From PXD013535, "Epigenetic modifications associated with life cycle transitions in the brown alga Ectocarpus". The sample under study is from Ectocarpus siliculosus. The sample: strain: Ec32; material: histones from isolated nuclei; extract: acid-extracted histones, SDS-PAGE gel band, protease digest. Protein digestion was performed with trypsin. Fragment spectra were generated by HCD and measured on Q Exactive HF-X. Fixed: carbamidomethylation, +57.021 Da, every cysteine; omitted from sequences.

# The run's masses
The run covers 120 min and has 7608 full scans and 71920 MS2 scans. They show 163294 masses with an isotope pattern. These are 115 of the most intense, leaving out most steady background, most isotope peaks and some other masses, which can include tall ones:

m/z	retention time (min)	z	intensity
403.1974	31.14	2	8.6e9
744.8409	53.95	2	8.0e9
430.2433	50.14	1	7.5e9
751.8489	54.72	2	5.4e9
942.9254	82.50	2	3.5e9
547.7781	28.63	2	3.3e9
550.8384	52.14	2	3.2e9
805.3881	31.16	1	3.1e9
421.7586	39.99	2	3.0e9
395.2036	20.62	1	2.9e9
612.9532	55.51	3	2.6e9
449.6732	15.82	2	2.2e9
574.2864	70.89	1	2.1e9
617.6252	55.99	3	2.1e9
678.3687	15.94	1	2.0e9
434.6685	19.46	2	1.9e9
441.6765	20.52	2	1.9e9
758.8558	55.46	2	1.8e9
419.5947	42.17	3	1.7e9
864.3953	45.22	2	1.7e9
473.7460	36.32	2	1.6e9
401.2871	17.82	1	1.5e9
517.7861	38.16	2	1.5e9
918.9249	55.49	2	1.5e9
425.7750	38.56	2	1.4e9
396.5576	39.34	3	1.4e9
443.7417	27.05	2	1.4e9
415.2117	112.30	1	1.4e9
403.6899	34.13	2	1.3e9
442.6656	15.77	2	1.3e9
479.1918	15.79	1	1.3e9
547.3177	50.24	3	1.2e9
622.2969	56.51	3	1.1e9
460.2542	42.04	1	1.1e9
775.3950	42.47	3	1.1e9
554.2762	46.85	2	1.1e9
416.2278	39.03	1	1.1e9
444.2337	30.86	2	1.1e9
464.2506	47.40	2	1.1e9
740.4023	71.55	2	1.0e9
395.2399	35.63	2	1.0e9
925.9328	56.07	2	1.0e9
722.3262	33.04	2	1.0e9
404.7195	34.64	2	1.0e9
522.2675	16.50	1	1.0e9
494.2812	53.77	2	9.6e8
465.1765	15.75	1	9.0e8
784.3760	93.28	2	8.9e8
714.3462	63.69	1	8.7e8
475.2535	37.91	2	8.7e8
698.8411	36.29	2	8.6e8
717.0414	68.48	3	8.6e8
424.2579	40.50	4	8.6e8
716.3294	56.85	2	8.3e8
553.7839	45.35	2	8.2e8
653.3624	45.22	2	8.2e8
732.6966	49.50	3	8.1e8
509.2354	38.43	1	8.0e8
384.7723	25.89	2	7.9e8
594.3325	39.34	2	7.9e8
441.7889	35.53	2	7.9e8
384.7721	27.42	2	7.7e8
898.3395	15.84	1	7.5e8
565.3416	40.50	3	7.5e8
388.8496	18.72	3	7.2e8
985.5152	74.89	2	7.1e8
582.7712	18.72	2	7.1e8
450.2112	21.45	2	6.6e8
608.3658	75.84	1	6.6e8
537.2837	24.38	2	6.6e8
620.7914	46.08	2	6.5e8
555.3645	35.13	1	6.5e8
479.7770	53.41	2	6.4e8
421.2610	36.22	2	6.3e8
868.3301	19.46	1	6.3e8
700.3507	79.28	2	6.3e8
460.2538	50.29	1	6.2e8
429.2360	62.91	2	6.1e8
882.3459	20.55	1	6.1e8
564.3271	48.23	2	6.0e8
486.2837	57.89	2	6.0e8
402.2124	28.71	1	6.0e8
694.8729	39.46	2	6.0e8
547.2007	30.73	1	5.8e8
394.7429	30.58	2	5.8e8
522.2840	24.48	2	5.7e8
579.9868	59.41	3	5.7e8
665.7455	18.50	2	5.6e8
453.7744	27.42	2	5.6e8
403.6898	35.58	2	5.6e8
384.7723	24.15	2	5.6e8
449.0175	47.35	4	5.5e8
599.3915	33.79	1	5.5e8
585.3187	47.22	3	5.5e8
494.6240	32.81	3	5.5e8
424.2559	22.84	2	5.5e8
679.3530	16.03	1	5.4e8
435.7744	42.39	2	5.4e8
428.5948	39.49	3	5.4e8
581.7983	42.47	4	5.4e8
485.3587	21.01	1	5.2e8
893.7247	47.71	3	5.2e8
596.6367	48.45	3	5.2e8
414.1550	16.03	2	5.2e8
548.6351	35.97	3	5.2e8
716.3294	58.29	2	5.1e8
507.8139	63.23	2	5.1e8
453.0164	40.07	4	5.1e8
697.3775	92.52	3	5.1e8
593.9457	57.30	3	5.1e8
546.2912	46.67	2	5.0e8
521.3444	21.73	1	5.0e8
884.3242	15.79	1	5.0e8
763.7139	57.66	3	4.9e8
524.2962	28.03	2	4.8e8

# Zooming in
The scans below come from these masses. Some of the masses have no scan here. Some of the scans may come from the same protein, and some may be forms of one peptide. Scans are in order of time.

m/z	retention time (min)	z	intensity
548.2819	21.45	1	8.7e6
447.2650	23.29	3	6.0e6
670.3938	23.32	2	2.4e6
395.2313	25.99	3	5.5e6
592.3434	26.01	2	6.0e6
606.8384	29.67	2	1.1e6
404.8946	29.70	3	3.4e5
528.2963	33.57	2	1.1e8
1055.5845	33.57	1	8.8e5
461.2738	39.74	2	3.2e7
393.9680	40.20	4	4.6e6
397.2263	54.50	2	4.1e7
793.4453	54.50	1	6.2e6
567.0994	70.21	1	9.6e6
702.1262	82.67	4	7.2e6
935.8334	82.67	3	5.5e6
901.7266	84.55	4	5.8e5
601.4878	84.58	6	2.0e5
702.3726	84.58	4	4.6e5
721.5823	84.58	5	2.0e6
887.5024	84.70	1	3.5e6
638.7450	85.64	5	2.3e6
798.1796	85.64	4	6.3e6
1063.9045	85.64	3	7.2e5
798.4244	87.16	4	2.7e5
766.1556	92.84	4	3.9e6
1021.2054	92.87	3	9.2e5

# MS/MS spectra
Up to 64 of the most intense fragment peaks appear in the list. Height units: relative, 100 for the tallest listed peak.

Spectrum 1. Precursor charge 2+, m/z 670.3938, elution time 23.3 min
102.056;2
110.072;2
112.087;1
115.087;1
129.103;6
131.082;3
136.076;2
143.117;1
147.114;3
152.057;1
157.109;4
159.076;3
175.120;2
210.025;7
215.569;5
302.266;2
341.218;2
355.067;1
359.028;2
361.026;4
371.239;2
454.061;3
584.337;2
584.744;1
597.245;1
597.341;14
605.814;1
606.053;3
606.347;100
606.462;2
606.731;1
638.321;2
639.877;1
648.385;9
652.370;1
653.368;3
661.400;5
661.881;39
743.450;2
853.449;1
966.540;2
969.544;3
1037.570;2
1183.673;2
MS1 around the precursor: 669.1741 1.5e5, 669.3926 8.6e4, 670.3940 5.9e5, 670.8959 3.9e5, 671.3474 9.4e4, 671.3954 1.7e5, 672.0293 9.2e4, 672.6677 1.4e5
What each peak is:
147.11 → y1
743.45 → y6
969.54 → y8
1183.67 → y10
371.24 → b3
853.45 → b7
966.54 → b8
1037.57 → b9
129.10 → y1-H2O
661.88 → precursor-NH3 2+
102.06 → imm E
112.09 → imm R-NH3
Match: RLTPEQQLARK
Conf.: almost certain

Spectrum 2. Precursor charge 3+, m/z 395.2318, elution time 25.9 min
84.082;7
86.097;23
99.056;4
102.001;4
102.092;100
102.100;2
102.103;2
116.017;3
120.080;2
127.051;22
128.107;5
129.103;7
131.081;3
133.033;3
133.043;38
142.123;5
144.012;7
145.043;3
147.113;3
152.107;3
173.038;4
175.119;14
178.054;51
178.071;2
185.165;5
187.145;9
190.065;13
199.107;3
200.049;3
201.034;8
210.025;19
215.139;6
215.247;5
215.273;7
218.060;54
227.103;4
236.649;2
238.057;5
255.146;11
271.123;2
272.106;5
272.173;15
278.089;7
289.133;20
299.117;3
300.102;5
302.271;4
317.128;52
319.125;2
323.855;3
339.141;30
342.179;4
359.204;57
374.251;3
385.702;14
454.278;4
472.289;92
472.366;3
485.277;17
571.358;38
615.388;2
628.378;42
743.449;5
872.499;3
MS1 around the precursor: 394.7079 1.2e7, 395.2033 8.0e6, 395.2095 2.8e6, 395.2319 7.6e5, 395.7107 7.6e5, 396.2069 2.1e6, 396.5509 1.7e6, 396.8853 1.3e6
Compared with scan 1, the neutral mass is about 156.10 Da lighter. The peaks in common include that scan's y1 and y6. Shifted by that mass: that scan's b3 to 215.14 (b2 here).
What each peak is:
147.11 → y1
374.25 → y3
615.39 → y5
743.45 → y6
872.50 → y7
485.28 → y8 2+
323.86 → y8 3+
215.14 → b2
129.10 → y1-H2O
187.15 → a2
84.08 → imm K-NH3
86.10 → imm L/I
Match: LTPEQQLARK
Conf.: highly likely

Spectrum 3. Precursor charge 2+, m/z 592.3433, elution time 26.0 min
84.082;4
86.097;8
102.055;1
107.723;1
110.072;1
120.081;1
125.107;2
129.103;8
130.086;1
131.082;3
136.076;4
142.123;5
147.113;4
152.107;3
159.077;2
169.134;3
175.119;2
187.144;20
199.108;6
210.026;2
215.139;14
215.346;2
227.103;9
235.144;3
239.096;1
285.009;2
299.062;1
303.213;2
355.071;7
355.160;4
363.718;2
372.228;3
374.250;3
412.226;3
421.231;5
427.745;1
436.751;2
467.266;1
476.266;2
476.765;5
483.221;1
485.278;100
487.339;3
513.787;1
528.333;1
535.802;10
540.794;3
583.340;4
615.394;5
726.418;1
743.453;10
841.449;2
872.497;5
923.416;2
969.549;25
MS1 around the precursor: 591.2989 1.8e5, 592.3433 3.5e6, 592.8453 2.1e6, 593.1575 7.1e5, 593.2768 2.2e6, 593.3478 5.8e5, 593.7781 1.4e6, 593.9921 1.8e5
Same neutral mass as scan 2, in a different charge state and at about the same time. Recurring here: that scan's b2, y1, y3, y5, y6, y7 and y8 2+.
What each peak is:
147.11 → y1
303.21 → y2
374.25 → y3
487.34 → y4
615.39 → y5
743.45 → y6
372.23 → y6 2+
872.50 → y7
436.75 → y7 2+
969.55 → y8
485.28 → y8 2+
535.80 → y9 2+
215.14 → b2
129.10 → y1-H2O
130.09 → y1-NH3
363.72 → y6-NH3 2+
427.75 → y7-H2O 2+
476.77 → y8-NH3 2+
187.14 → a2
583.34 → precursor-H2O 2+
199.11 → TP internal
227.10 → PE internal
355.16 → PEQ internal
483.22 → PEQQ internal
84.08 → imm K-NH3
86.10 → imm L/I
102.06 → imm E
Match: LTPEQQLARK
Conf.: almost certain

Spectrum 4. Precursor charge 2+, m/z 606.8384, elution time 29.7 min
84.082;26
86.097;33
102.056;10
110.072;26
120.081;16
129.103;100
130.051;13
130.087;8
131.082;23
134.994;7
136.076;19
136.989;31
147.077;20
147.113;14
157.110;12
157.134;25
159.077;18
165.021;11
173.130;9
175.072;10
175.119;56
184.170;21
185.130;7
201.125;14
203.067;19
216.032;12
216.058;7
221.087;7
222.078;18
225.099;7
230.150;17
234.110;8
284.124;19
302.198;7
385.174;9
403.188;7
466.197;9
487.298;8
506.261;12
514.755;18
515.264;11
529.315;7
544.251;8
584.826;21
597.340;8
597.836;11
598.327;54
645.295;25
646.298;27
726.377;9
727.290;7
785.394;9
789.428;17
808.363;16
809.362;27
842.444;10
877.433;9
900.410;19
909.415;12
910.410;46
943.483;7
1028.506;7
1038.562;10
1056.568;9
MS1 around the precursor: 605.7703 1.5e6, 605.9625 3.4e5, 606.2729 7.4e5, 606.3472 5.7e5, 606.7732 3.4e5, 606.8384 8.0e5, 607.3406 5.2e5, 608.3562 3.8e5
What each peak is:
175.12 → y1
487.30 → y4
842.44 → y7
943.48 → y8
1056.57 → y9
597.34 → b5
726.38 → b6
1038.56 → b9
157.11 → y1-H2O
597.84 → precursor-H2O 2+
598.33 → precursor-NH3 2+
86.10 → imm L/I
102.06 → imm E
Match: RLTPEQ[+0.9840]QLAR
Conf.: highly likely

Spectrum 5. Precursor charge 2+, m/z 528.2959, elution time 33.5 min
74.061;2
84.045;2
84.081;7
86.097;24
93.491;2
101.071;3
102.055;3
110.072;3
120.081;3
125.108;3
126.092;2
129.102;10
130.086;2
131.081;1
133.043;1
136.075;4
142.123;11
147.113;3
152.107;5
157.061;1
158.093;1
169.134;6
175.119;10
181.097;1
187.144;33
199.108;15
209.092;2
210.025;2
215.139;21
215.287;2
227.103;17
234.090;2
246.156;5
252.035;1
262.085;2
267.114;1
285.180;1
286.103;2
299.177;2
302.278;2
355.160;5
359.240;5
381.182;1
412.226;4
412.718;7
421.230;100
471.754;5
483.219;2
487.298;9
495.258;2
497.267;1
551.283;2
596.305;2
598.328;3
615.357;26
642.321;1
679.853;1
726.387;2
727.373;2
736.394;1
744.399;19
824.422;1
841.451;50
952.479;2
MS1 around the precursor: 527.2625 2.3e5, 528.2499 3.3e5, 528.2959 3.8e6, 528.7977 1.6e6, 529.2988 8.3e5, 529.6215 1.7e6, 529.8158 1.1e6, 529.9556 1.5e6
Relative to scan 3, this peptide measures about 128.09 Da lighter. Shared peaks include that scan's b2. Shifted by that mass: that scan's y2 to 175.12 (y1 here), y3 to 246.16 (y2 here), y4 to 359.24 (y3 here), y5 to 487.30 (y4 here), y6 to 615.36 (y5 here).
What each peak is:
175.12 → y1
246.16 → y2
359.24 → y3
487.30 → y4
615.36 → y5
744.40 → y6
841.45 → y7
421.23 → y7 2+
471.75 → y8 2+
215.14 → b2
158.09 → y1-NH3
598.33 → y5-NH3
726.39 → y6-H2O
727.37 → y6-NH3
824.42 → y7-NH3
412.23 → y7-H2O 2+
412.72 → y7-NH3 2+
551.28 → b5-H2O
187.14 → a2
181.10 → TP-H2O internal
199.11 → TP internal
209.09 → PE-H2O internal
227.10 → PE internal
355.16 → PEQ internal
483.22 → PEQQ internal
596.31 → PEQQL internal
74.06 → imm T
84.05 → imm E-H2O
86.10 → imm L/I
101.07 → imm Q
102.06 → imm E
Match: LTPEQQLAR
Conf.: almost certain

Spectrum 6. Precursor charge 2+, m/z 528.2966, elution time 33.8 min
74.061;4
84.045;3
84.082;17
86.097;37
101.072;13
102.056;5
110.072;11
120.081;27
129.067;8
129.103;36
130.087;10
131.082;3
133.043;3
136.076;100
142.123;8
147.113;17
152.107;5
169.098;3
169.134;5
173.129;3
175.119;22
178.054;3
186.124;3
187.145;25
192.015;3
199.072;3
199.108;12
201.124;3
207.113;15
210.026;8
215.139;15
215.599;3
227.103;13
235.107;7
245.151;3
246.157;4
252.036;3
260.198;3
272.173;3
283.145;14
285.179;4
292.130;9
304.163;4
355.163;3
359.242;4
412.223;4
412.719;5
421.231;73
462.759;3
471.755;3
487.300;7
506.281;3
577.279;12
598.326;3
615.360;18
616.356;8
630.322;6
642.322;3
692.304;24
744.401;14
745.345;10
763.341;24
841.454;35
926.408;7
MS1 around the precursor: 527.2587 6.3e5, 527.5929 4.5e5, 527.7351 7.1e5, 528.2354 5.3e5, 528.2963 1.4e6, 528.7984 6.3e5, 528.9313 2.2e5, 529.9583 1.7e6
The same precursor as scan 5 and at about the same time. Recurring here: that scan's y2, y3, y4, y5, y6, y7, y7 2+ and y8 2+.
What each peak is:
175.12 → y1
246.16 → y2
359.24 → y3
487.30 → y4
615.36 → y5
744.40 → y6
841.45 → y7
421.23 → y7 2+
471.76 → y8 2+
215.14 → b2
412.22 → y7-H2O 2+
412.72 → y7-NH3 2+
187.15 → a2
355.16 → PEQ internal
74.06 → imm T
84.05 → imm E-H2O
86.10 → imm L/I
101.07 → imm Q
102.06 → imm E
Match: LTPEQQLAR
Conf.: almost certain

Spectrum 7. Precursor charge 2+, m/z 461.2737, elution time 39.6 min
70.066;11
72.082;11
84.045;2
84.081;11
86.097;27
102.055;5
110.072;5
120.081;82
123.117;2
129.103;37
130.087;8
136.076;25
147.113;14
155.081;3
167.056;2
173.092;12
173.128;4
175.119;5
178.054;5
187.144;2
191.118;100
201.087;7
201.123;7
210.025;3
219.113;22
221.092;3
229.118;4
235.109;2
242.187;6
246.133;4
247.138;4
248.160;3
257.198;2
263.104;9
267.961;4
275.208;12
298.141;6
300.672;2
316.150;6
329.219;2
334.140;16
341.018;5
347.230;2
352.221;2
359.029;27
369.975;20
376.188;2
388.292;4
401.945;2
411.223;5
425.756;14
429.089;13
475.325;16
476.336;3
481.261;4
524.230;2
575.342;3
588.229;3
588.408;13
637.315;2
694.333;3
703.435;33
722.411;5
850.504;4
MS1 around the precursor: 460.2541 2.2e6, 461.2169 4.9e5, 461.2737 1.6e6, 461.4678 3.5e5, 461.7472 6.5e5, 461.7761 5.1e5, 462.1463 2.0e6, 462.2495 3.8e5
What each peak is:
147.11 → y1
275.21 → y2
388.29 → y3
475.33 → y4
588.41 → y5
703.44 → y6
352.22 → y6 2+
850.50 → y7
425.76 → y7 2+
219.11 → b2
334.14 → b3
129.10 → y1-H2O
130.09 → y1-NH3
257.20 → y2-H2O
191.12 → a2
173.13 → IS-CO internal
201.12 → IS internal
229.12 → DI internal
235.11 → FD-CO internal
242.19 → LK internal
263.10 → FD internal
298.14 → DIS-H2O internal
316.15 → DIS internal
329.22 → SLK internal
376.19 → FDI internal
84.08 → imm K-NH3
86.10 → imm L/I
120.08 → imm F
Match: AFDISLKK
Conf.: almost certain

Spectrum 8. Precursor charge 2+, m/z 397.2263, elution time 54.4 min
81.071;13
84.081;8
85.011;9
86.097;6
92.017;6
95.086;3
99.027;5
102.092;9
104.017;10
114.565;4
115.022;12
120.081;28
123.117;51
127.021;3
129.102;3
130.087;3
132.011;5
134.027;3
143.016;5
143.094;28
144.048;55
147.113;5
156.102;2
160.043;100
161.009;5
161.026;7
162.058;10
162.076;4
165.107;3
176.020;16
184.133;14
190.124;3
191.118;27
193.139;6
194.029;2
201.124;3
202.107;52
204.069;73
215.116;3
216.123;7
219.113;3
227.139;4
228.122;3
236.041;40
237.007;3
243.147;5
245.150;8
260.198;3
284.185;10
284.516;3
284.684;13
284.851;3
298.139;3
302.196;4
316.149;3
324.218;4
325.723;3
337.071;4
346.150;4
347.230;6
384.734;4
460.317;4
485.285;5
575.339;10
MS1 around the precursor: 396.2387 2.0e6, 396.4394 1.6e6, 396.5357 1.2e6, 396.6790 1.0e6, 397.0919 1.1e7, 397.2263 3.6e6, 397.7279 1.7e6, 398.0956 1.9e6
Compared with scan 7, the neutral mass is about 128.09 Da lighter. The peaks in common include that scan's b2 and y1. Shifted by that mass: scan 7's y3 to 260.20 (y2 here), y4 to 347.23 (y3 here), y5 to 460.32 (y4 here), y6 to 575.34 (y5 here).
What each peak is:
147.11 → y1
260.20 → y2
347.23 → y3
460.32 → y4
575.34 → y5
219.11 → b2
129.10 → y1-H2O
130.09 → y1-NH3
191.12 → a2
84.08 → imm K-NH3
86.10 → imm L/I
120.08 → imm F
Match: AFDISLK
Conf.: highly likely

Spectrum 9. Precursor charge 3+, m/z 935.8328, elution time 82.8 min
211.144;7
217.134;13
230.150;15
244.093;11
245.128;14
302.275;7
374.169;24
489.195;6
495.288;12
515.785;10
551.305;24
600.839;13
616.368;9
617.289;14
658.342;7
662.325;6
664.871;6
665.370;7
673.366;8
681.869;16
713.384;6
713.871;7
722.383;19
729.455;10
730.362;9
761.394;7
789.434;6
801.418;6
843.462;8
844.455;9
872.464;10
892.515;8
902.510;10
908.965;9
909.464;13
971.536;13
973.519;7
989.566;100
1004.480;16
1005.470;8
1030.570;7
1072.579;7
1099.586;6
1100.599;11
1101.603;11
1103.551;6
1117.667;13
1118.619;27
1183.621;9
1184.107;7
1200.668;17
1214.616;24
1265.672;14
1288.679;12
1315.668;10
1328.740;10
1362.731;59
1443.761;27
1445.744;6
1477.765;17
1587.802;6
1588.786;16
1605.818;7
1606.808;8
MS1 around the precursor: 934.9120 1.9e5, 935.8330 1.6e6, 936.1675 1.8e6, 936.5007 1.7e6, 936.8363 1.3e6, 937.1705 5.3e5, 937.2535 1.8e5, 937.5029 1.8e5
What each peak is:
616.37 → y5
729.46 → y6
892.52 → y7
989.57 → y8
495.29 → y8 2+
1118.62 → y9
1265.67 → y10
1362.73 → y11
681.87 → y11 2+
1477.77 → y12
1605.82 → y13
1183.62 → y20 2+
1288.68 → y22 2+
230.15 → b2
789.43 → b7
902.51 → b8
1030.57 → b9
515.79 → b9 2+
1101.60 → b10
551.31 → b10 2+
1200.67 → b11
600.84 → b11 2+
1328.74 → b12
664.87 → b12 2+
1443.76 → b13
722.38 → b13 2+
844.46 → b15 2+
908.97 → b16 2+
1100.60 → y9-H2O
673.37 → y11-NH3 2+
1587.80 → y13-H2O
1588.79 → y13-NH3
713.38 → b13-H2O 2+
713.87 → b13-NH3 2+
211.14 → PL internal
217.13 → PF-CO internal
244.09 → QD internal
245.13 → PF internal
374.17 → PFE internal
489.20 → DPFE internal
617.29 → PYLQD internal
662.33 → PDHIQA internal
665.37 → b12 2+ isotope
909.46 → b16 2+ isotope
Match: KTPLPDHIQAVQDPFEPYLQDIIK
Conf.: almost certain

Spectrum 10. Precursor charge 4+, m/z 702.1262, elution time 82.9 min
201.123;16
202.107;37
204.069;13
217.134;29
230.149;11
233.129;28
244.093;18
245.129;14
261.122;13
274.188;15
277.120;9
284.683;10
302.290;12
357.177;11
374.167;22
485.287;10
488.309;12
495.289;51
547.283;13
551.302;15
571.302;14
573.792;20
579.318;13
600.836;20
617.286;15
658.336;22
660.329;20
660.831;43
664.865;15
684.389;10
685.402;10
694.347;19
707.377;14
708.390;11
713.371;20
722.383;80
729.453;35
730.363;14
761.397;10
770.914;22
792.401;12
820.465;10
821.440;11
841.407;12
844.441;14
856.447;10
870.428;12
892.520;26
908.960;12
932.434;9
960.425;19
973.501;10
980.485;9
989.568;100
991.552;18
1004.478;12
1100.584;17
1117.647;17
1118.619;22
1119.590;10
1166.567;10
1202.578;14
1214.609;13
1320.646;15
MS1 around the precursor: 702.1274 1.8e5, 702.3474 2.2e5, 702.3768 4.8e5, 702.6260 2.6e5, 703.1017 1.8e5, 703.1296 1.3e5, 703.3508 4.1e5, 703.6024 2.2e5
The same neutral mass as scan 9, in a different charge state and at about the same time. Recurring here: scan 9's b13 2+, b15 2+, b16 2+, y6, y7, y8, y8 2+ and y9.
What each peak is:
488.31 → y4
729.45 → y6
892.52 → y7
989.57 → y8
495.29 → y8 2+
1118.62 → y9
230.15 → b2
551.30 → b10 2+
600.84 → b11 2+
664.87 → b12 2+
722.38 → b13 2+
770.91 → b14 2+
844.44 → b15 2+
908.96 → b16 2+
1100.58 → y9-H2O
730.36 → y12-H2O 2+
713.37 → b13-H2O 2+
217.13 → PF-CO internal
233.13 → PY-CO internal
244.09 → QD internal
245.13 → PF internal
261.12 → PY internal
277.12 → FE internal
357.18 → LQD internal
Match: KTPLPDHIQAVQDPFEPYLQDIIK
Conf.: highly likely

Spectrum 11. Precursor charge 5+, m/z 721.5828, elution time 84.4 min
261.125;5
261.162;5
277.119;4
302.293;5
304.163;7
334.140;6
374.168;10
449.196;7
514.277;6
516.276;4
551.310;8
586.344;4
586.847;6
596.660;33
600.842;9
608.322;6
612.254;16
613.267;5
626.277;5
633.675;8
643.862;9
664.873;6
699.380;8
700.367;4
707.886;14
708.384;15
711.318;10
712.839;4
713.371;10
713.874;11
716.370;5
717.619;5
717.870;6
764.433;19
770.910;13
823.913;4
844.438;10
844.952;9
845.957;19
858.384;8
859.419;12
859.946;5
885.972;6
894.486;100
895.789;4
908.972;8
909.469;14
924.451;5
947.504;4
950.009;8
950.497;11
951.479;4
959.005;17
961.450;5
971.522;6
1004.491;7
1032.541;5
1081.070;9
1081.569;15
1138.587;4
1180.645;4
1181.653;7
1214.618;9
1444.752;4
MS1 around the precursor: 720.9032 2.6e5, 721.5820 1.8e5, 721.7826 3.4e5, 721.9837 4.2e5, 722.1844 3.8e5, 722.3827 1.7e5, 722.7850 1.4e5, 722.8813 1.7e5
Compared with scan 9, the neutral mass is about 798.40 Da heavier. Recurring here: that scan's b10 2+, b11 2+, b12 2+, b15 2+ and b16 2+. Shifted by that mass, divided by the ion's charge: that scan's y8 2+ to 894.49 (y14 2+ here), y11 2+ to 1081.07 (y17 2+ here).
What each peak is:
304.16 → y2
586.34 → y9 2+
643.86 → y10 2+
707.89 → y11 2+
764.43 → y12 2+
845.96 → y13 2+
894.49 → y14 2+
596.66 → y14 3+
959.01 → y15 2+
1032.54 → y16 2+
1081.07 → y17 2+
1138.59 → y18 2+
551.31 → b10 2+
600.84 → b11 2+
664.87 → b12 2+
770.91 → b14 2+
514.28 → b14 3+
844.44 → b15 2+
908.97 → b16 2+
699.38 → y11-NH3 2+
885.97 → y14-NH3 2+
950.01 → y15-H2O 2+
950.50 → y15-NH3 2+
713.37 → b13-H2O 2+
713.87 → b13-NH3 2+
261.13 → PY internal
277.12 → FE internal
708.38 → y11 2+ isotope
909.47 → b16 2+ isotope
1081.57 → y17 2+ isotope
Match: KTPLPDHIQAVQDPFEPYLQDIIKEVREER
Conf.: highly likely

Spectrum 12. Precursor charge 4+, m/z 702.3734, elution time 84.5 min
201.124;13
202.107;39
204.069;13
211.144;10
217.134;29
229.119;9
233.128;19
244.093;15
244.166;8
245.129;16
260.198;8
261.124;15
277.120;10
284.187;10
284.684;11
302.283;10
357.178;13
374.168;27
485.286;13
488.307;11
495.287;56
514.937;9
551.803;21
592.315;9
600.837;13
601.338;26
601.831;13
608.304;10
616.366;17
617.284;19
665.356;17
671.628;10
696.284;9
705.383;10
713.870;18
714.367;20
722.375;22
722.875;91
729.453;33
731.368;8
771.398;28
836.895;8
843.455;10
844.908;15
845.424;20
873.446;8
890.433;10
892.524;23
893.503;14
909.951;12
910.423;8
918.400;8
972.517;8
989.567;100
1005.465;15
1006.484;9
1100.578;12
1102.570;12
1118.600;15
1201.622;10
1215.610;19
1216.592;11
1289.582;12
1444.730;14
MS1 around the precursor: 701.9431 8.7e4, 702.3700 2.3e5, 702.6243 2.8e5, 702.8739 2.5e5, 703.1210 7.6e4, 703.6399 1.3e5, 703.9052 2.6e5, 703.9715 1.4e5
Against scan 9, the neutral mass is about 0.99 Da heavier. Recurring here: that scan's y5, y6, y7, y8, y8 2+ and y9. Shifted by that mass, divided by the ion's charge: that scan's b10 to 1102.57, b10 2+ to 551.80, b11 2+ to 601.34, b12 2+ to 665.36, b13 to 1444.73.
What each peak is:
260.20 → y2
488.31 → y4
616.37 → y5
729.45 → y6
892.52 → y7
989.57 → y8
495.29 → y8 2+
1118.60 → y9
1102.57 → b10
551.80 → b10 2+
601.34 → b11 2+
665.36 → b12 2+
1444.73 → b13
722.88 → b13 2+
771.40 → b14 2+
1100.58 → y9-H2O
713.87 → b13-H2O 2+
714.37 → b13-NH3 2+
201.12 → DI-CO internal
211.14 → PL internal
217.13 → PF-CO internal
229.12 → DI internal
233.13 → PY-CO internal
244.09 → QD internal
245.13 → PF internal
261.12 → PY internal
277.12 → FE internal
357.18 → LQD internal
374.17 → PFE internal
Match: KTPLPDHIQ[+0.9840]AVQDPFEPYLQDIIK
Conf.: more likely than not
Runners-up: KTPLPDHIQAVQ[+0.9840]DPFEPYLQDIIK, less likely
Same sequence; the site is what is uncertain.

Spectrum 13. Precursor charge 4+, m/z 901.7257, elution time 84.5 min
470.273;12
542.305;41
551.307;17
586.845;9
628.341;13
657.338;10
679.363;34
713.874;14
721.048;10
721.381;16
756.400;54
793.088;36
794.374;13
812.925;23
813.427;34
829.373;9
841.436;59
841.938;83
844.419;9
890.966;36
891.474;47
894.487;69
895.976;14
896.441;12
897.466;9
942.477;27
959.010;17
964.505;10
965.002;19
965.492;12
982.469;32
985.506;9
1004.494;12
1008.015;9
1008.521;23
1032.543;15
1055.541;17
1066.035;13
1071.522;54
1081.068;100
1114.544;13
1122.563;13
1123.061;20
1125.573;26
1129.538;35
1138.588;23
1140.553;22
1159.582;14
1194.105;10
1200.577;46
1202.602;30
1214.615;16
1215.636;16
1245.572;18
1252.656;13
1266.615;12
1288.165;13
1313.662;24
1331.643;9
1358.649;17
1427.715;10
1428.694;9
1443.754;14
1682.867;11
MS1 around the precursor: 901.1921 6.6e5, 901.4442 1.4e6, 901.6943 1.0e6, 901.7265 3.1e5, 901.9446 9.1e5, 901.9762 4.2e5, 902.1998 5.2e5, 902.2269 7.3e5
Same neutral mass as scan 11, at another charge and at about the same time. Shared peaks include scan 11's b10 2+, y14 2+, y15 2+, y16 2+, y17 2+ and y18 2+.
What each peak is:
894.49 → y14 2+
959.01 → y15 2+
1032.54 → y16 2+
1081.07 → y17 2+
721.05 → y17 3+
1138.59 → y18 2+
1202.60 → y19 2+
1055.54 → y26 3+
1125.57 → y28 3+
551.31 → b10 2+
1443.75 → b13
1159.58 → b20 2+
1194.11 → y19-NH3 2+
542.31 → b10-H2O 2+
713.87 → b13-NH3 2+
897.47 → precursor-NH3 4+
721.38 → y17 3+ isotope
Match: KTPLPDHIQAVQDPFEPYLQDIIKEVREER
Conf.: highly likely

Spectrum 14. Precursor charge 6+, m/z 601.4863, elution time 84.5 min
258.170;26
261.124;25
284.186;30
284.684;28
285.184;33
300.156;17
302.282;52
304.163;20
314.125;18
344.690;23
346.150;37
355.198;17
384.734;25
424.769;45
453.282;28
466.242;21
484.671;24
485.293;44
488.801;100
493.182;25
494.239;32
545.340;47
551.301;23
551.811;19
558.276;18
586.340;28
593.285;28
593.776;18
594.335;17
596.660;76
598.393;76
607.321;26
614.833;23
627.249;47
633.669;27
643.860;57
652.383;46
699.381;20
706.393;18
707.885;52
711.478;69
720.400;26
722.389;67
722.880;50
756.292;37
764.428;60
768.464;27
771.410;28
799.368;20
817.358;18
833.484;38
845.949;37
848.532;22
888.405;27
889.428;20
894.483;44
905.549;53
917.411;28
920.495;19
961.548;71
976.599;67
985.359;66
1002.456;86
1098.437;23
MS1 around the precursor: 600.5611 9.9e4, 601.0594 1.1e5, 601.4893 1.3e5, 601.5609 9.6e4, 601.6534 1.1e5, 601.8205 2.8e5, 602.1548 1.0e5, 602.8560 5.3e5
The same neutral mass as scan 11, at another charge and at about the same time. Shared peaks include that scan's y2, y9 2+, y10 2+, y11 2+, y12 2+, y13 2+, y14 2+ and y14 3+.
What each peak is:
304.16 → y2
344.69 → y5 2+
586.34 → y9 2+
643.86 → y10 2+
707.89 → y11 2+
764.43 → y12 2+
845.95 → y13 2+
894.48 → y14 2+
596.66 → y14 3+
551.30 → b10 2+
722.39 → b13 2+
699.38 → y11-NH3 2+
771.41 → b7-H2O
494.24 → DHIQ internal
Match: KTPLPDHIQAVQDPFEPYLQDIIKEVREER
Conf.: highly likely

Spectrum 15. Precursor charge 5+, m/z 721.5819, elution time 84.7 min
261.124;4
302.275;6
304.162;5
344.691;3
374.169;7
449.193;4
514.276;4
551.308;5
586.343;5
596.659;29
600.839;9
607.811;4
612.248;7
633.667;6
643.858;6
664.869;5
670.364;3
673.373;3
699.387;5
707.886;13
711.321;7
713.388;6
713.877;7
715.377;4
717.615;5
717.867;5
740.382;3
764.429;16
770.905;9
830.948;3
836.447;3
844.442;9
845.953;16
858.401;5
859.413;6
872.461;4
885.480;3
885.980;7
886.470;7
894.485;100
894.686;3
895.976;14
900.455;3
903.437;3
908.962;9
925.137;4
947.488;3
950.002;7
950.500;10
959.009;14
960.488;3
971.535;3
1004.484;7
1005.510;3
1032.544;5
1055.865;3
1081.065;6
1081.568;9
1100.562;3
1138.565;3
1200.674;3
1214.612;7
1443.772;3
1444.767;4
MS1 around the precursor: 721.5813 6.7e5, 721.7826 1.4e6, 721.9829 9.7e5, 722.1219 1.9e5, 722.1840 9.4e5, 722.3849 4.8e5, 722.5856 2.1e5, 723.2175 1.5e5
The same neutral mass as scan 13, at another charge and at about the same time. The peaks in common include scan 13's b10 2+, b13, y14 2+, y15 2+, y16 2+, y17 2+ and y18 2+.
What each peak is:
304.16 → y2
344.69 → y5 2+
586.34 → y9 2+
643.86 → y10 2+
707.89 → y11 2+
764.43 → y12 2+
845.95 → y13 2+
894.49 → y14 2+
596.66 → y14 3+
959.01 → y15 2+
1032.54 → y16 2+
1081.07 → y17 2+
1138.57 → y18 2+
551.31 → b10 2+
1200.67 → b11
600.84 → b11 2+
664.87 → b12 2+
1443.77 → b13
770.91 → b14 2+
514.28 → b14 3+
844.44 → b15 2+
908.96 → b16 2+
670.36 → y5-H2O
885.98 → y14-NH3 2+
950.00 → y15-H2O 2+
950.50 → y15-NH3 2+
885.48 → b8-NH3
713.39 → b13-H2O 2+
713.88 → b13-NH3 2+
900.46 → b16-NH3 2+
261.12 → PY internal
374.17 → PFE internal
1081.57 → y17 2+ isotope
1444.77 → b13 isotope
Match: KTPLPDHIQAVQDPFEPYLQDIIKEVREER
Conf.: highly likely

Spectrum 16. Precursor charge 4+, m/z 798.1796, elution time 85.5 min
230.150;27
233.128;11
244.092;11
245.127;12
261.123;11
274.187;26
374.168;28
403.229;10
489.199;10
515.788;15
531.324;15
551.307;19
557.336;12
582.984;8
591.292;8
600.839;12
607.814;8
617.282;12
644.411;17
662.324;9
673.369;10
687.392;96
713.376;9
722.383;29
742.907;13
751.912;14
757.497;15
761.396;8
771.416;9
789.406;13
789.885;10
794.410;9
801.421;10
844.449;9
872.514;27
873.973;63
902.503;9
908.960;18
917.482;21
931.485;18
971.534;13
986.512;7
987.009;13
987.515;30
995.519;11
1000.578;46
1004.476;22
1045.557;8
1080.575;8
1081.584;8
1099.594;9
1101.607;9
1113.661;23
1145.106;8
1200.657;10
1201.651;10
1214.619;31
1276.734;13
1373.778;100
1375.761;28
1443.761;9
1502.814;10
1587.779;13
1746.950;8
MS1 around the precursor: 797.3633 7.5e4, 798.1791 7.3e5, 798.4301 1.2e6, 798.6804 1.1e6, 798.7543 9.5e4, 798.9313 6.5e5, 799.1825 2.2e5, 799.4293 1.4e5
Against scan 9, this peptide measures about 384.21 Da heavier. Recurring here: scan 9's b10, b10 2+, b11, b11 2+, b13, b13 2+, b15 2+ and b16 2+. Shifted by that mass, divided by the ion's charge: that scan's y5 to 1000.58 (y8 here), y6 to 1113.66 (y9 here), y7 to 1276.73 (y10 here), y8 to 1373.78 (y11 here), y8 2+ to 687.39 (y11 2+ here).
What each peak is:
274.19 → y2
403.23 → y3
531.32 → y4
644.41 → y5
757.50 → y6
872.51 → y7
1000.58 → y8
1113.66 → y9
557.34 → y9 2+
1276.73 → y10
1373.78 → y11
687.39 → y11 2+
1502.81 → y12
751.91 → y12 2+
1746.95 → y14
873.97 → y14 2+
582.98 → y14 3+
931.49 → y15 2+
995.52 → y16 2+
1080.58 → y18 2+
917.48 → y23 3+
987.52 → y25 3+
230.15 → b2
902.50 → b8
515.79 → b9 2+
1101.61 → b10
551.31 → b10 2+
1200.66 → b11
600.84 → b11 2+
1443.76 → b13
722.38 → b13 2+
844.45 → b15 2+
908.96 → b16 2+
742.91 → y12-H2O 2+
986.51 → y16-H2O 2+
987.01 → y16-NH3 2+
771.42 → b7-H2O
713.38 → b13-H2O 2+
233.13 → PY-CO internal
244.09 → QD internal
245.13 → PF internal
261.12 → PY internal
374.17 → PFE internal
489.20 → DPFE internal
591.29 → PDHIQ internal
662.32 → PDHIQA internal
673.37 → PLPDHI internal
1201.65 → b11 isotope
Match: KTPLPDHIQAVQDPFEPYLQDIIKEVR
Conf.: almost certain

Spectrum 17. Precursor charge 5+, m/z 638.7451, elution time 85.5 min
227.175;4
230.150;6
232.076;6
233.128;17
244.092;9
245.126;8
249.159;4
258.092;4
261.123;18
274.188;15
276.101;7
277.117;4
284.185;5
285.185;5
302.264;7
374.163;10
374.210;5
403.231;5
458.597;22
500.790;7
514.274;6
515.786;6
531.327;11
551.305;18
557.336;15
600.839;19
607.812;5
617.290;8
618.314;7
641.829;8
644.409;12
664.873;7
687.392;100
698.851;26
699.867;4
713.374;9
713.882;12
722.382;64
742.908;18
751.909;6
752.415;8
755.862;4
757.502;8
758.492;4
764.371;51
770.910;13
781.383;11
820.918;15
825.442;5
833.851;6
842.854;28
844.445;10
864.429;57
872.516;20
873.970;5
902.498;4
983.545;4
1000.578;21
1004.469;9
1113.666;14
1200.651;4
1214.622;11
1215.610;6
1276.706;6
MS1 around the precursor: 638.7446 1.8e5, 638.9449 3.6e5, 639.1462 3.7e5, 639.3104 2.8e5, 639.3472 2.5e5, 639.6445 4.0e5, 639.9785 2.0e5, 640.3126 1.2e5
Same neutral mass as scan 16, in a different charge state and at about the same time. Shared peaks include scan 16's y7, y8, y9, y9 2+, y10, y11 2+, y12 2+ and y14 2+.
What each peak is:
274.19 → y2
403.23 → y3
531.33 → y4
644.41 → y5
757.50 → y6
872.52 → y7
1000.58 → y8
500.79 → y8 2+
1113.67 → y9
557.34 → y9 2+
1276.71 → y10
687.39 → y11 2+
458.60 → y11 3+
751.91 → y12 2+
825.44 → y13 2+
873.97 → y14 2+
230.15 → b2
902.50 → b8
515.79 → b9 2+
551.31 → b10 2+
1200.65 → b11
600.84 → b11 2+
664.87 → b12 2+
722.38 → b13 2+
770.91 → b14 2+
514.27 → b14 3+
844.45 → b15 2+
983.55 → y8-NH3
742.91 → y12-H2O 2+
713.37 → b13-H2O 2+
713.88 → b13-NH3 2+
227.18 → II internal
233.13 → PY-CO internal
244.09 → QD internal
245.13 → PF internal
261.12 → PY internal
277.12 → FE internal
617.29 → PYLQD internal
752.42 → y12 2+ isotope
Match: KTPLPDHIQAVQDPFEPYLQDIIKEVR
Conf.: almost certain

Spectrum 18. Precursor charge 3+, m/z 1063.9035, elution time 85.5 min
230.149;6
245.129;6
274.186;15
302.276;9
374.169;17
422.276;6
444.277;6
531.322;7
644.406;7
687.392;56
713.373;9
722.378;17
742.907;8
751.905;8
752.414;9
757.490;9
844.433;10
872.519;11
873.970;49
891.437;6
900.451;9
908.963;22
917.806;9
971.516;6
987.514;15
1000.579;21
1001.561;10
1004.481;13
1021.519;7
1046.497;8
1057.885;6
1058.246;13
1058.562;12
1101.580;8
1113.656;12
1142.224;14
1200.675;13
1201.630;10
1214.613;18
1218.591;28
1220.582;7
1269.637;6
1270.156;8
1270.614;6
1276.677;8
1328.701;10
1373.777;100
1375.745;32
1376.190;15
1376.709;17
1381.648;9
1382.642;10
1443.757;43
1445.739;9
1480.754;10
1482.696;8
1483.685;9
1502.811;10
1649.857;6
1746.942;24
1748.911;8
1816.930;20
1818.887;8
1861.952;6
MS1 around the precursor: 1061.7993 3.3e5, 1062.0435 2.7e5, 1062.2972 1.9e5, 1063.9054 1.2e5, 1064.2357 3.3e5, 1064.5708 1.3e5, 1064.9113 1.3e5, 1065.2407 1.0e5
The same neutral mass as scan 17, at another charge and at about the same time. Recurring here: scan 17's y5, y6, y7, y8, y9, y11 2+, y12 2+ and y14 2+.
What each peak is:
274.19 → y2
531.32 → y4
644.41 → y5
757.49 → y6
872.52 → y7
1000.58 → y8
1113.66 → y9
1373.78 → y11
687.39 → y11 2+
1502.81 → y12
751.91 → y12 2+
1649.86 → y13
1746.94 → y14
873.97 → y14 2+
1861.95 → y15
1480.75 → y25 2+
987.51 → y25 3+
230.15 → b2
1200.68 → b11
1443.76 → b13
722.38 → b13 2+
844.43 → b15 2+
1816.93 → b16
908.96 → b16 2+
742.91 → y12-H2O 2+
422.28 → b4-H2O
713.37 → b13-H2O 2+
900.45 → b16-NH3 2+
1057.89 → precursor-H2O 3+
245.13 → PF internal
374.17 → PFE internal
Match: KTPLPDHIQAVQDPFEPYLQDIIKEVR
Conf.: almost certain

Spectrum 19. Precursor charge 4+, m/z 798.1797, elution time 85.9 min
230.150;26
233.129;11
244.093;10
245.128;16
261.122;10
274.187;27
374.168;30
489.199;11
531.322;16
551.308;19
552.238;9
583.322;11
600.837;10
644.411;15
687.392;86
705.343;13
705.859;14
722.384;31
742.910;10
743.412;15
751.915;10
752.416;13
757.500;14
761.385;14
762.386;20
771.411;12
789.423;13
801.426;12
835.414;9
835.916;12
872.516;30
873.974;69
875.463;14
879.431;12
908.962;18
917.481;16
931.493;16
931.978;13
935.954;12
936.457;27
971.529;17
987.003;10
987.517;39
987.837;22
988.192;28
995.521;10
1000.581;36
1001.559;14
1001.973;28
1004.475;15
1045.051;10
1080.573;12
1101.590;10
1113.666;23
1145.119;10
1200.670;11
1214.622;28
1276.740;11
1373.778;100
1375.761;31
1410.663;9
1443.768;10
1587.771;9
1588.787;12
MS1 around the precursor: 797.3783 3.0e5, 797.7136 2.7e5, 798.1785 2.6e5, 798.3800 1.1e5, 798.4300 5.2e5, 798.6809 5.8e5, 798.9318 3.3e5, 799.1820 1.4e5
Same precursor as scan 16 and at about the same time. The peaks in common include that scan's y11 2+, y12 2+, y14 2+, y15 2+, y16 2+, y18 2+, y23 3+ and y25 3+.
What each peak is:
274.19 → y2
531.32 → y4
644.41 → y5
757.50 → y6
872.52 → y7
1000.58 → y8
1113.67 → y9
1276.74 → y10
1373.78 → y11
687.39 → y11 2+
751.92 → y12 2+
873.97 → y14 2+
931.49 → y15 2+
995.52 → y16 2+
1045.05 → y17 2+
1080.57 → y18 2+
917.48 → y23 3+
987.52 → y25 3+
230.15 → b2
789.42 → b7
1101.59 → b10
551.31 → b10 2+
1200.67 → b11
600.84 → b11 2+
1443.77 → b13
722.38 → b13 2+
908.96 → b16 2+
742.91 → y12-H2O 2+
743.41 → y12-NH3 2+
987.00 → y16-NH3 2+
771.41 → b7-H2O
762.39 → b14-NH3 2+
835.92 → b15-NH3 2+
233.13 → PY-CO internal
244.09 → QD internal
245.13 → PF internal
261.12 → PY internal
374.17 → PFE internal
489.20 → DPFE internal
752.42 → y12 2+ isotope
Match: KTPLPDHIQAVQDPFEPYLQDIIKEVR
Conf.: almost certain

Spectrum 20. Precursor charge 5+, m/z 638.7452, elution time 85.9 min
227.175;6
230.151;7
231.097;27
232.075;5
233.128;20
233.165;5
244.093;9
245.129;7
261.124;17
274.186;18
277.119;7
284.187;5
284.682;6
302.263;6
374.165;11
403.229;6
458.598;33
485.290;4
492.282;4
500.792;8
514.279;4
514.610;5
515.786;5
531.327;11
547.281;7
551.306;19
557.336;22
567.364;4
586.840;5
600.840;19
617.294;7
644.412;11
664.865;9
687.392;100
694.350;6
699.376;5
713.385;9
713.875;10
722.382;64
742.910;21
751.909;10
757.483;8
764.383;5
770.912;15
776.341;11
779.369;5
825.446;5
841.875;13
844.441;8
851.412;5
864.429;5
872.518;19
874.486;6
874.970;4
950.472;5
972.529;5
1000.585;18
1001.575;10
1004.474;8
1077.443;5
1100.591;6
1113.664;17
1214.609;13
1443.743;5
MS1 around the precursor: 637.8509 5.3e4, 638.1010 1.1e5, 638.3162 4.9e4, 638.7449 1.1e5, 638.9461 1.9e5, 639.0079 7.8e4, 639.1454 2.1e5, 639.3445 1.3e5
Same neutral mass as scan 19, in a different charge state and at about the same time. Recurring here: scan 19's y4, y5, y6, y7, y8, y9, y11 2+ and y12 2+.
What each peak is:
274.19 → y2
403.23 → y3
531.33 → y4
644.41 → y5
757.48 → y6
872.52 → y7
1000.59 → y8
500.79 → y8 2+
1113.66 → y9
557.34 → y9 2+
687.39 → y11 2+
458.60 → y11 3+
751.91 → y12 2+
825.45 → y13 2+
230.15 → b2
515.79 → b9 2+
551.31 → b10 2+
600.84 → b11 2+
664.87 → b12 2+
1443.74 → b13
722.38 → b13 2+
770.91 → b14 2+
514.28 → b14 3+
844.44 → b15 2+
492.28 → y8-NH3 2+
742.91 → y12-H2O 2+
713.39 → b13-H2O 2+
713.88 → b13-NH3 2+
227.18 → II internal
233.13 → PY-CO internal
244.09 → QD internal
245.13 → PF internal
261.12 → PY internal
277.12 → FE internal
617.29 → PYLQD internal
514.61 → b14 3+ isotope
Match: KTPLPDHIQAVQDPFEPYLQDIIKEVR
Conf.: almost certain

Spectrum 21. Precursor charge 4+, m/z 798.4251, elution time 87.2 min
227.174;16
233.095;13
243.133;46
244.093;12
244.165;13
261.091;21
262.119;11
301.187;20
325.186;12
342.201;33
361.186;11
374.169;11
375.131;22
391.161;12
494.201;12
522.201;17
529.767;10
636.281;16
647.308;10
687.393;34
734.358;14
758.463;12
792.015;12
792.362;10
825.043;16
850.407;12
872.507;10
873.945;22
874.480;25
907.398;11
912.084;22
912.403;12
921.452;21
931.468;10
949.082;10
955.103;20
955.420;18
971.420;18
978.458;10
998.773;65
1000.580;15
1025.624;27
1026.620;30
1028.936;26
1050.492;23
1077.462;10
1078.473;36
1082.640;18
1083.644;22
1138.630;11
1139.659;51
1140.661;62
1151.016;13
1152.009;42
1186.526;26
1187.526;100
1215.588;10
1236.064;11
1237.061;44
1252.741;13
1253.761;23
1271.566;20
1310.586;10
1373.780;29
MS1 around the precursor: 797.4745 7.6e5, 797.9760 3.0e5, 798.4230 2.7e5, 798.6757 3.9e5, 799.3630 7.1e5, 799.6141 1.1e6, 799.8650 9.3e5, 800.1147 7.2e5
What each peak is: none
Match: no peptide assigned

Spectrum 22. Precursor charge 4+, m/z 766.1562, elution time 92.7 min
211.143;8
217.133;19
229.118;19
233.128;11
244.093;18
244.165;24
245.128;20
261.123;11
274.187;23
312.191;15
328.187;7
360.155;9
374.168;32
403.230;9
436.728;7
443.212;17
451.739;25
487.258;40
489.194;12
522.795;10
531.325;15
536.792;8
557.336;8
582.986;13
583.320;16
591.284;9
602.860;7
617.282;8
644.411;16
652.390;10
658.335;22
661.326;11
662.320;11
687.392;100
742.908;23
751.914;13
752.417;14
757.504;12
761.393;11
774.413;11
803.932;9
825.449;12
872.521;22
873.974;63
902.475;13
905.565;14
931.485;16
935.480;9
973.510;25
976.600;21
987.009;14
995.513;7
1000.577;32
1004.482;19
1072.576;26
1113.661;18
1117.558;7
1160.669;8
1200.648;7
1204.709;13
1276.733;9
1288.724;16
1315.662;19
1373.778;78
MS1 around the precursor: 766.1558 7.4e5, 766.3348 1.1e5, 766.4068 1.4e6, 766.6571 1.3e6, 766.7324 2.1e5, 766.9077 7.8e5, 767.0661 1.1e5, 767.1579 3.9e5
Against scan 18, this peptide measures about 128.09 Da lighter. The peaks in common include scan 18's y5, y7, y8, y9, y11, y11 2+, y12 2+ and y14 2+. Shifted by that mass, divided by the ion's charge: that scan's b11 to 1072.58 (b10 here), b13 to 1315.66 (b12 here), b13 2+ to 658.34 (b12 2+ here).
What each peak is:
274.19 → y2
403.23 → y3
531.33 → y4
644.41 → y5
872.52 → y7
1000.58 → y8
1113.66 → y9
557.34 → y9 2+
1276.73 → y10
1373.78 → y11
687.39 → y11 2+
751.91 → y12 2+
825.45 → y13 2+
873.97 → y14 2+
582.99 → y14 3+
931.49 → y15 2+
995.51 → y16 2+
312.19 → b3
661.33 → b6
774.41 → b7
902.48 → b8
451.74 → b8 2+
973.51 → b9
487.26 → b9 2+
1072.58 → b10
536.79 → b10 2+
1315.66 → b12
658.34 → b12 2+
742.91 → y12-H2O 2+
987.01 → y16-NH3 2+
211.14 → PL internal
217.13 → PF-CO internal
229.12 → DI internal
233.13 → PY-CO internal
244.09 → QD internal
245.13 → PF internal
261.12 → PY internal
360.16 → DPF internal
374.17 → PFE internal
489.19 → DPFE internal
591.28 → PDHIQ internal
583.32 → y14 3+ isotope
752.42 → y12 2+ isotope
Match: TPLPDHIQAVQDPFEPYLQDIIKEVR
Conf.: almost certain

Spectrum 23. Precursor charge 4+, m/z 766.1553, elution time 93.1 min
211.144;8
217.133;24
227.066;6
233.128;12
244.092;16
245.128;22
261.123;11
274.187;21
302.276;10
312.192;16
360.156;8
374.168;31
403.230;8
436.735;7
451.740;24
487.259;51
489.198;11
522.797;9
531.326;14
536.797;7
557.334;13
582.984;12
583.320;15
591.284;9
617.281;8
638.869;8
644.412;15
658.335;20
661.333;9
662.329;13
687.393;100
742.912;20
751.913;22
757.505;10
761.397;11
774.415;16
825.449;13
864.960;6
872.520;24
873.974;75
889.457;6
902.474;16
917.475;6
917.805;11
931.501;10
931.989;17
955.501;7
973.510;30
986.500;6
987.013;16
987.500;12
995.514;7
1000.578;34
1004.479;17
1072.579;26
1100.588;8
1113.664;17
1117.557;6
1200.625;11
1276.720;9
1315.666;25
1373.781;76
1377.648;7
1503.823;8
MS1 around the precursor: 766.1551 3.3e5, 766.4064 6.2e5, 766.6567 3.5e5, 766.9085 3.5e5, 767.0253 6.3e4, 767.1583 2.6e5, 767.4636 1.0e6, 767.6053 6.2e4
The same precursor as scan 22 and at about the same time. Recurring here: scan 22's y10, y11, y11 2+, y12 2+, y13 2+, y14 2+, y14 3+ and y16 2+.
What each peak is:
274.19 → y2
403.23 → y3
531.33 → y4
644.41 → y5
872.52 → y7
1000.58 → y8
1113.66 → y9
557.33 → y9 2+
1276.72 → y10
638.87 → y10 2+
1373.78 → y11
687.39 → y11 2+
751.91 → y12 2+
825.45 → y13 2+
873.97 → y14 2+
582.98 → y14 3+
995.51 → y16 2+
917.48 → y23 3+
312.19 → b3
661.33 → b6
774.42 → b7
902.47 → b8
451.74 → b8 2+
973.51 → b9
487.26 → b9 2+
1072.58 → b10
536.80 → b10 2+
1200.63 → b11
1315.67 → b12
658.34 → b12 2+
742.91 → y12-H2O 2+
987.01 → y16-NH3 2+
955.50 → b9-H2O
211.14 → PL internal
217.13 → PF-CO internal
233.13 → PY-CO internal
244.09 → QD internal
245.13 → PF internal
261.12 → PY internal
360.16 → DPF internal
374.17 → PFE internal
489.20 → DPFE internal
591.28 → PDHIQ internal
662.33 → PDHIQA internal
583.32 → y14 3+ isotope
917.81 → y23 3+ isotope
Match: TPLPDHIQAVQDPFEPYLQDIIKEVR
Conf.: almost certain

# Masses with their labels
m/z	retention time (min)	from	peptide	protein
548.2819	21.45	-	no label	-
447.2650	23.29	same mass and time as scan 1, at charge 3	RLTPEQQLARK	QCR
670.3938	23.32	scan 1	RLTPEQQLARK	QCR
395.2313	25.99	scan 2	LTPEQQLARK	QCR
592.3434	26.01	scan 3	LTPEQQLARK	QCR
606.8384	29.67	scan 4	RLTPEQ[+0.9840]QLAR	QCR
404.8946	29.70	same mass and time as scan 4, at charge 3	RLTPEQ[+0.9840]QLAR	QCR
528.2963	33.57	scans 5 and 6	LTPEQQLAR	QCR
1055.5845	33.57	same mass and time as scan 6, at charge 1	LTPEQQLAR	QCR
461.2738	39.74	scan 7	AFDISLKK	QCR
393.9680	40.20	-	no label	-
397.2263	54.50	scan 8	AFDISLK	QCR
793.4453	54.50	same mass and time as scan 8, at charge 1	AFDISLK	QCR
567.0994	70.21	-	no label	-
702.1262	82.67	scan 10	KTPLPDHIQAVQDPFEPYLQDIIK	QCR
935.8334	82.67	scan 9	KTPLPDHIQAVQDPFEPYLQDIIK	QCR
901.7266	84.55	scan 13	KTPLPDHIQAVQDPFEPYLQDIIKEVREER	QCR
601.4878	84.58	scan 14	KTPLPDHIQAVQDPFEPYLQDIIKEVREER	QCR
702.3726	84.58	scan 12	KTPLPDHIQ[+0.9840]AVQDPFEPYLQDIIK (site uncertain)	QCR
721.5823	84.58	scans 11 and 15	KTPLPDHIQAVQDPFEPYLQDIIKEVREER	QCR
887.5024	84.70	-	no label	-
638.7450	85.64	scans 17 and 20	KTPLPDHIQAVQDPFEPYLQDIIKEVR	QCR
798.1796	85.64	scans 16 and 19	KTPLPDHIQAVQDPFEPYLQDIIKEVR	QCR
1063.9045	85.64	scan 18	KTPLPDHIQAVQDPFEPYLQDIIKEVR	QCR
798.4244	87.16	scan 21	no label	-
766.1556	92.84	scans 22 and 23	TPLPDHIQAVQDPFEPYLQDIIKEVR	QCR
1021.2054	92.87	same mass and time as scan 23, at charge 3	TPLPDHIQAVQDPFEPYLQDIIKEVR	QCR

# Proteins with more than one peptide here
- Scans 1, 2, 3, 4, 5, 6, 7, 8, 9, 10, 11, 12, 13, 14, 15, 16, 17, 18, 19, 20, 22 and 23: 10 peptides of Ubiquinol cytochrome c reductase subunit QCR7 (QCR, D8LK78). These scans cover residues 52-62 and 68-104 of its 113 residues.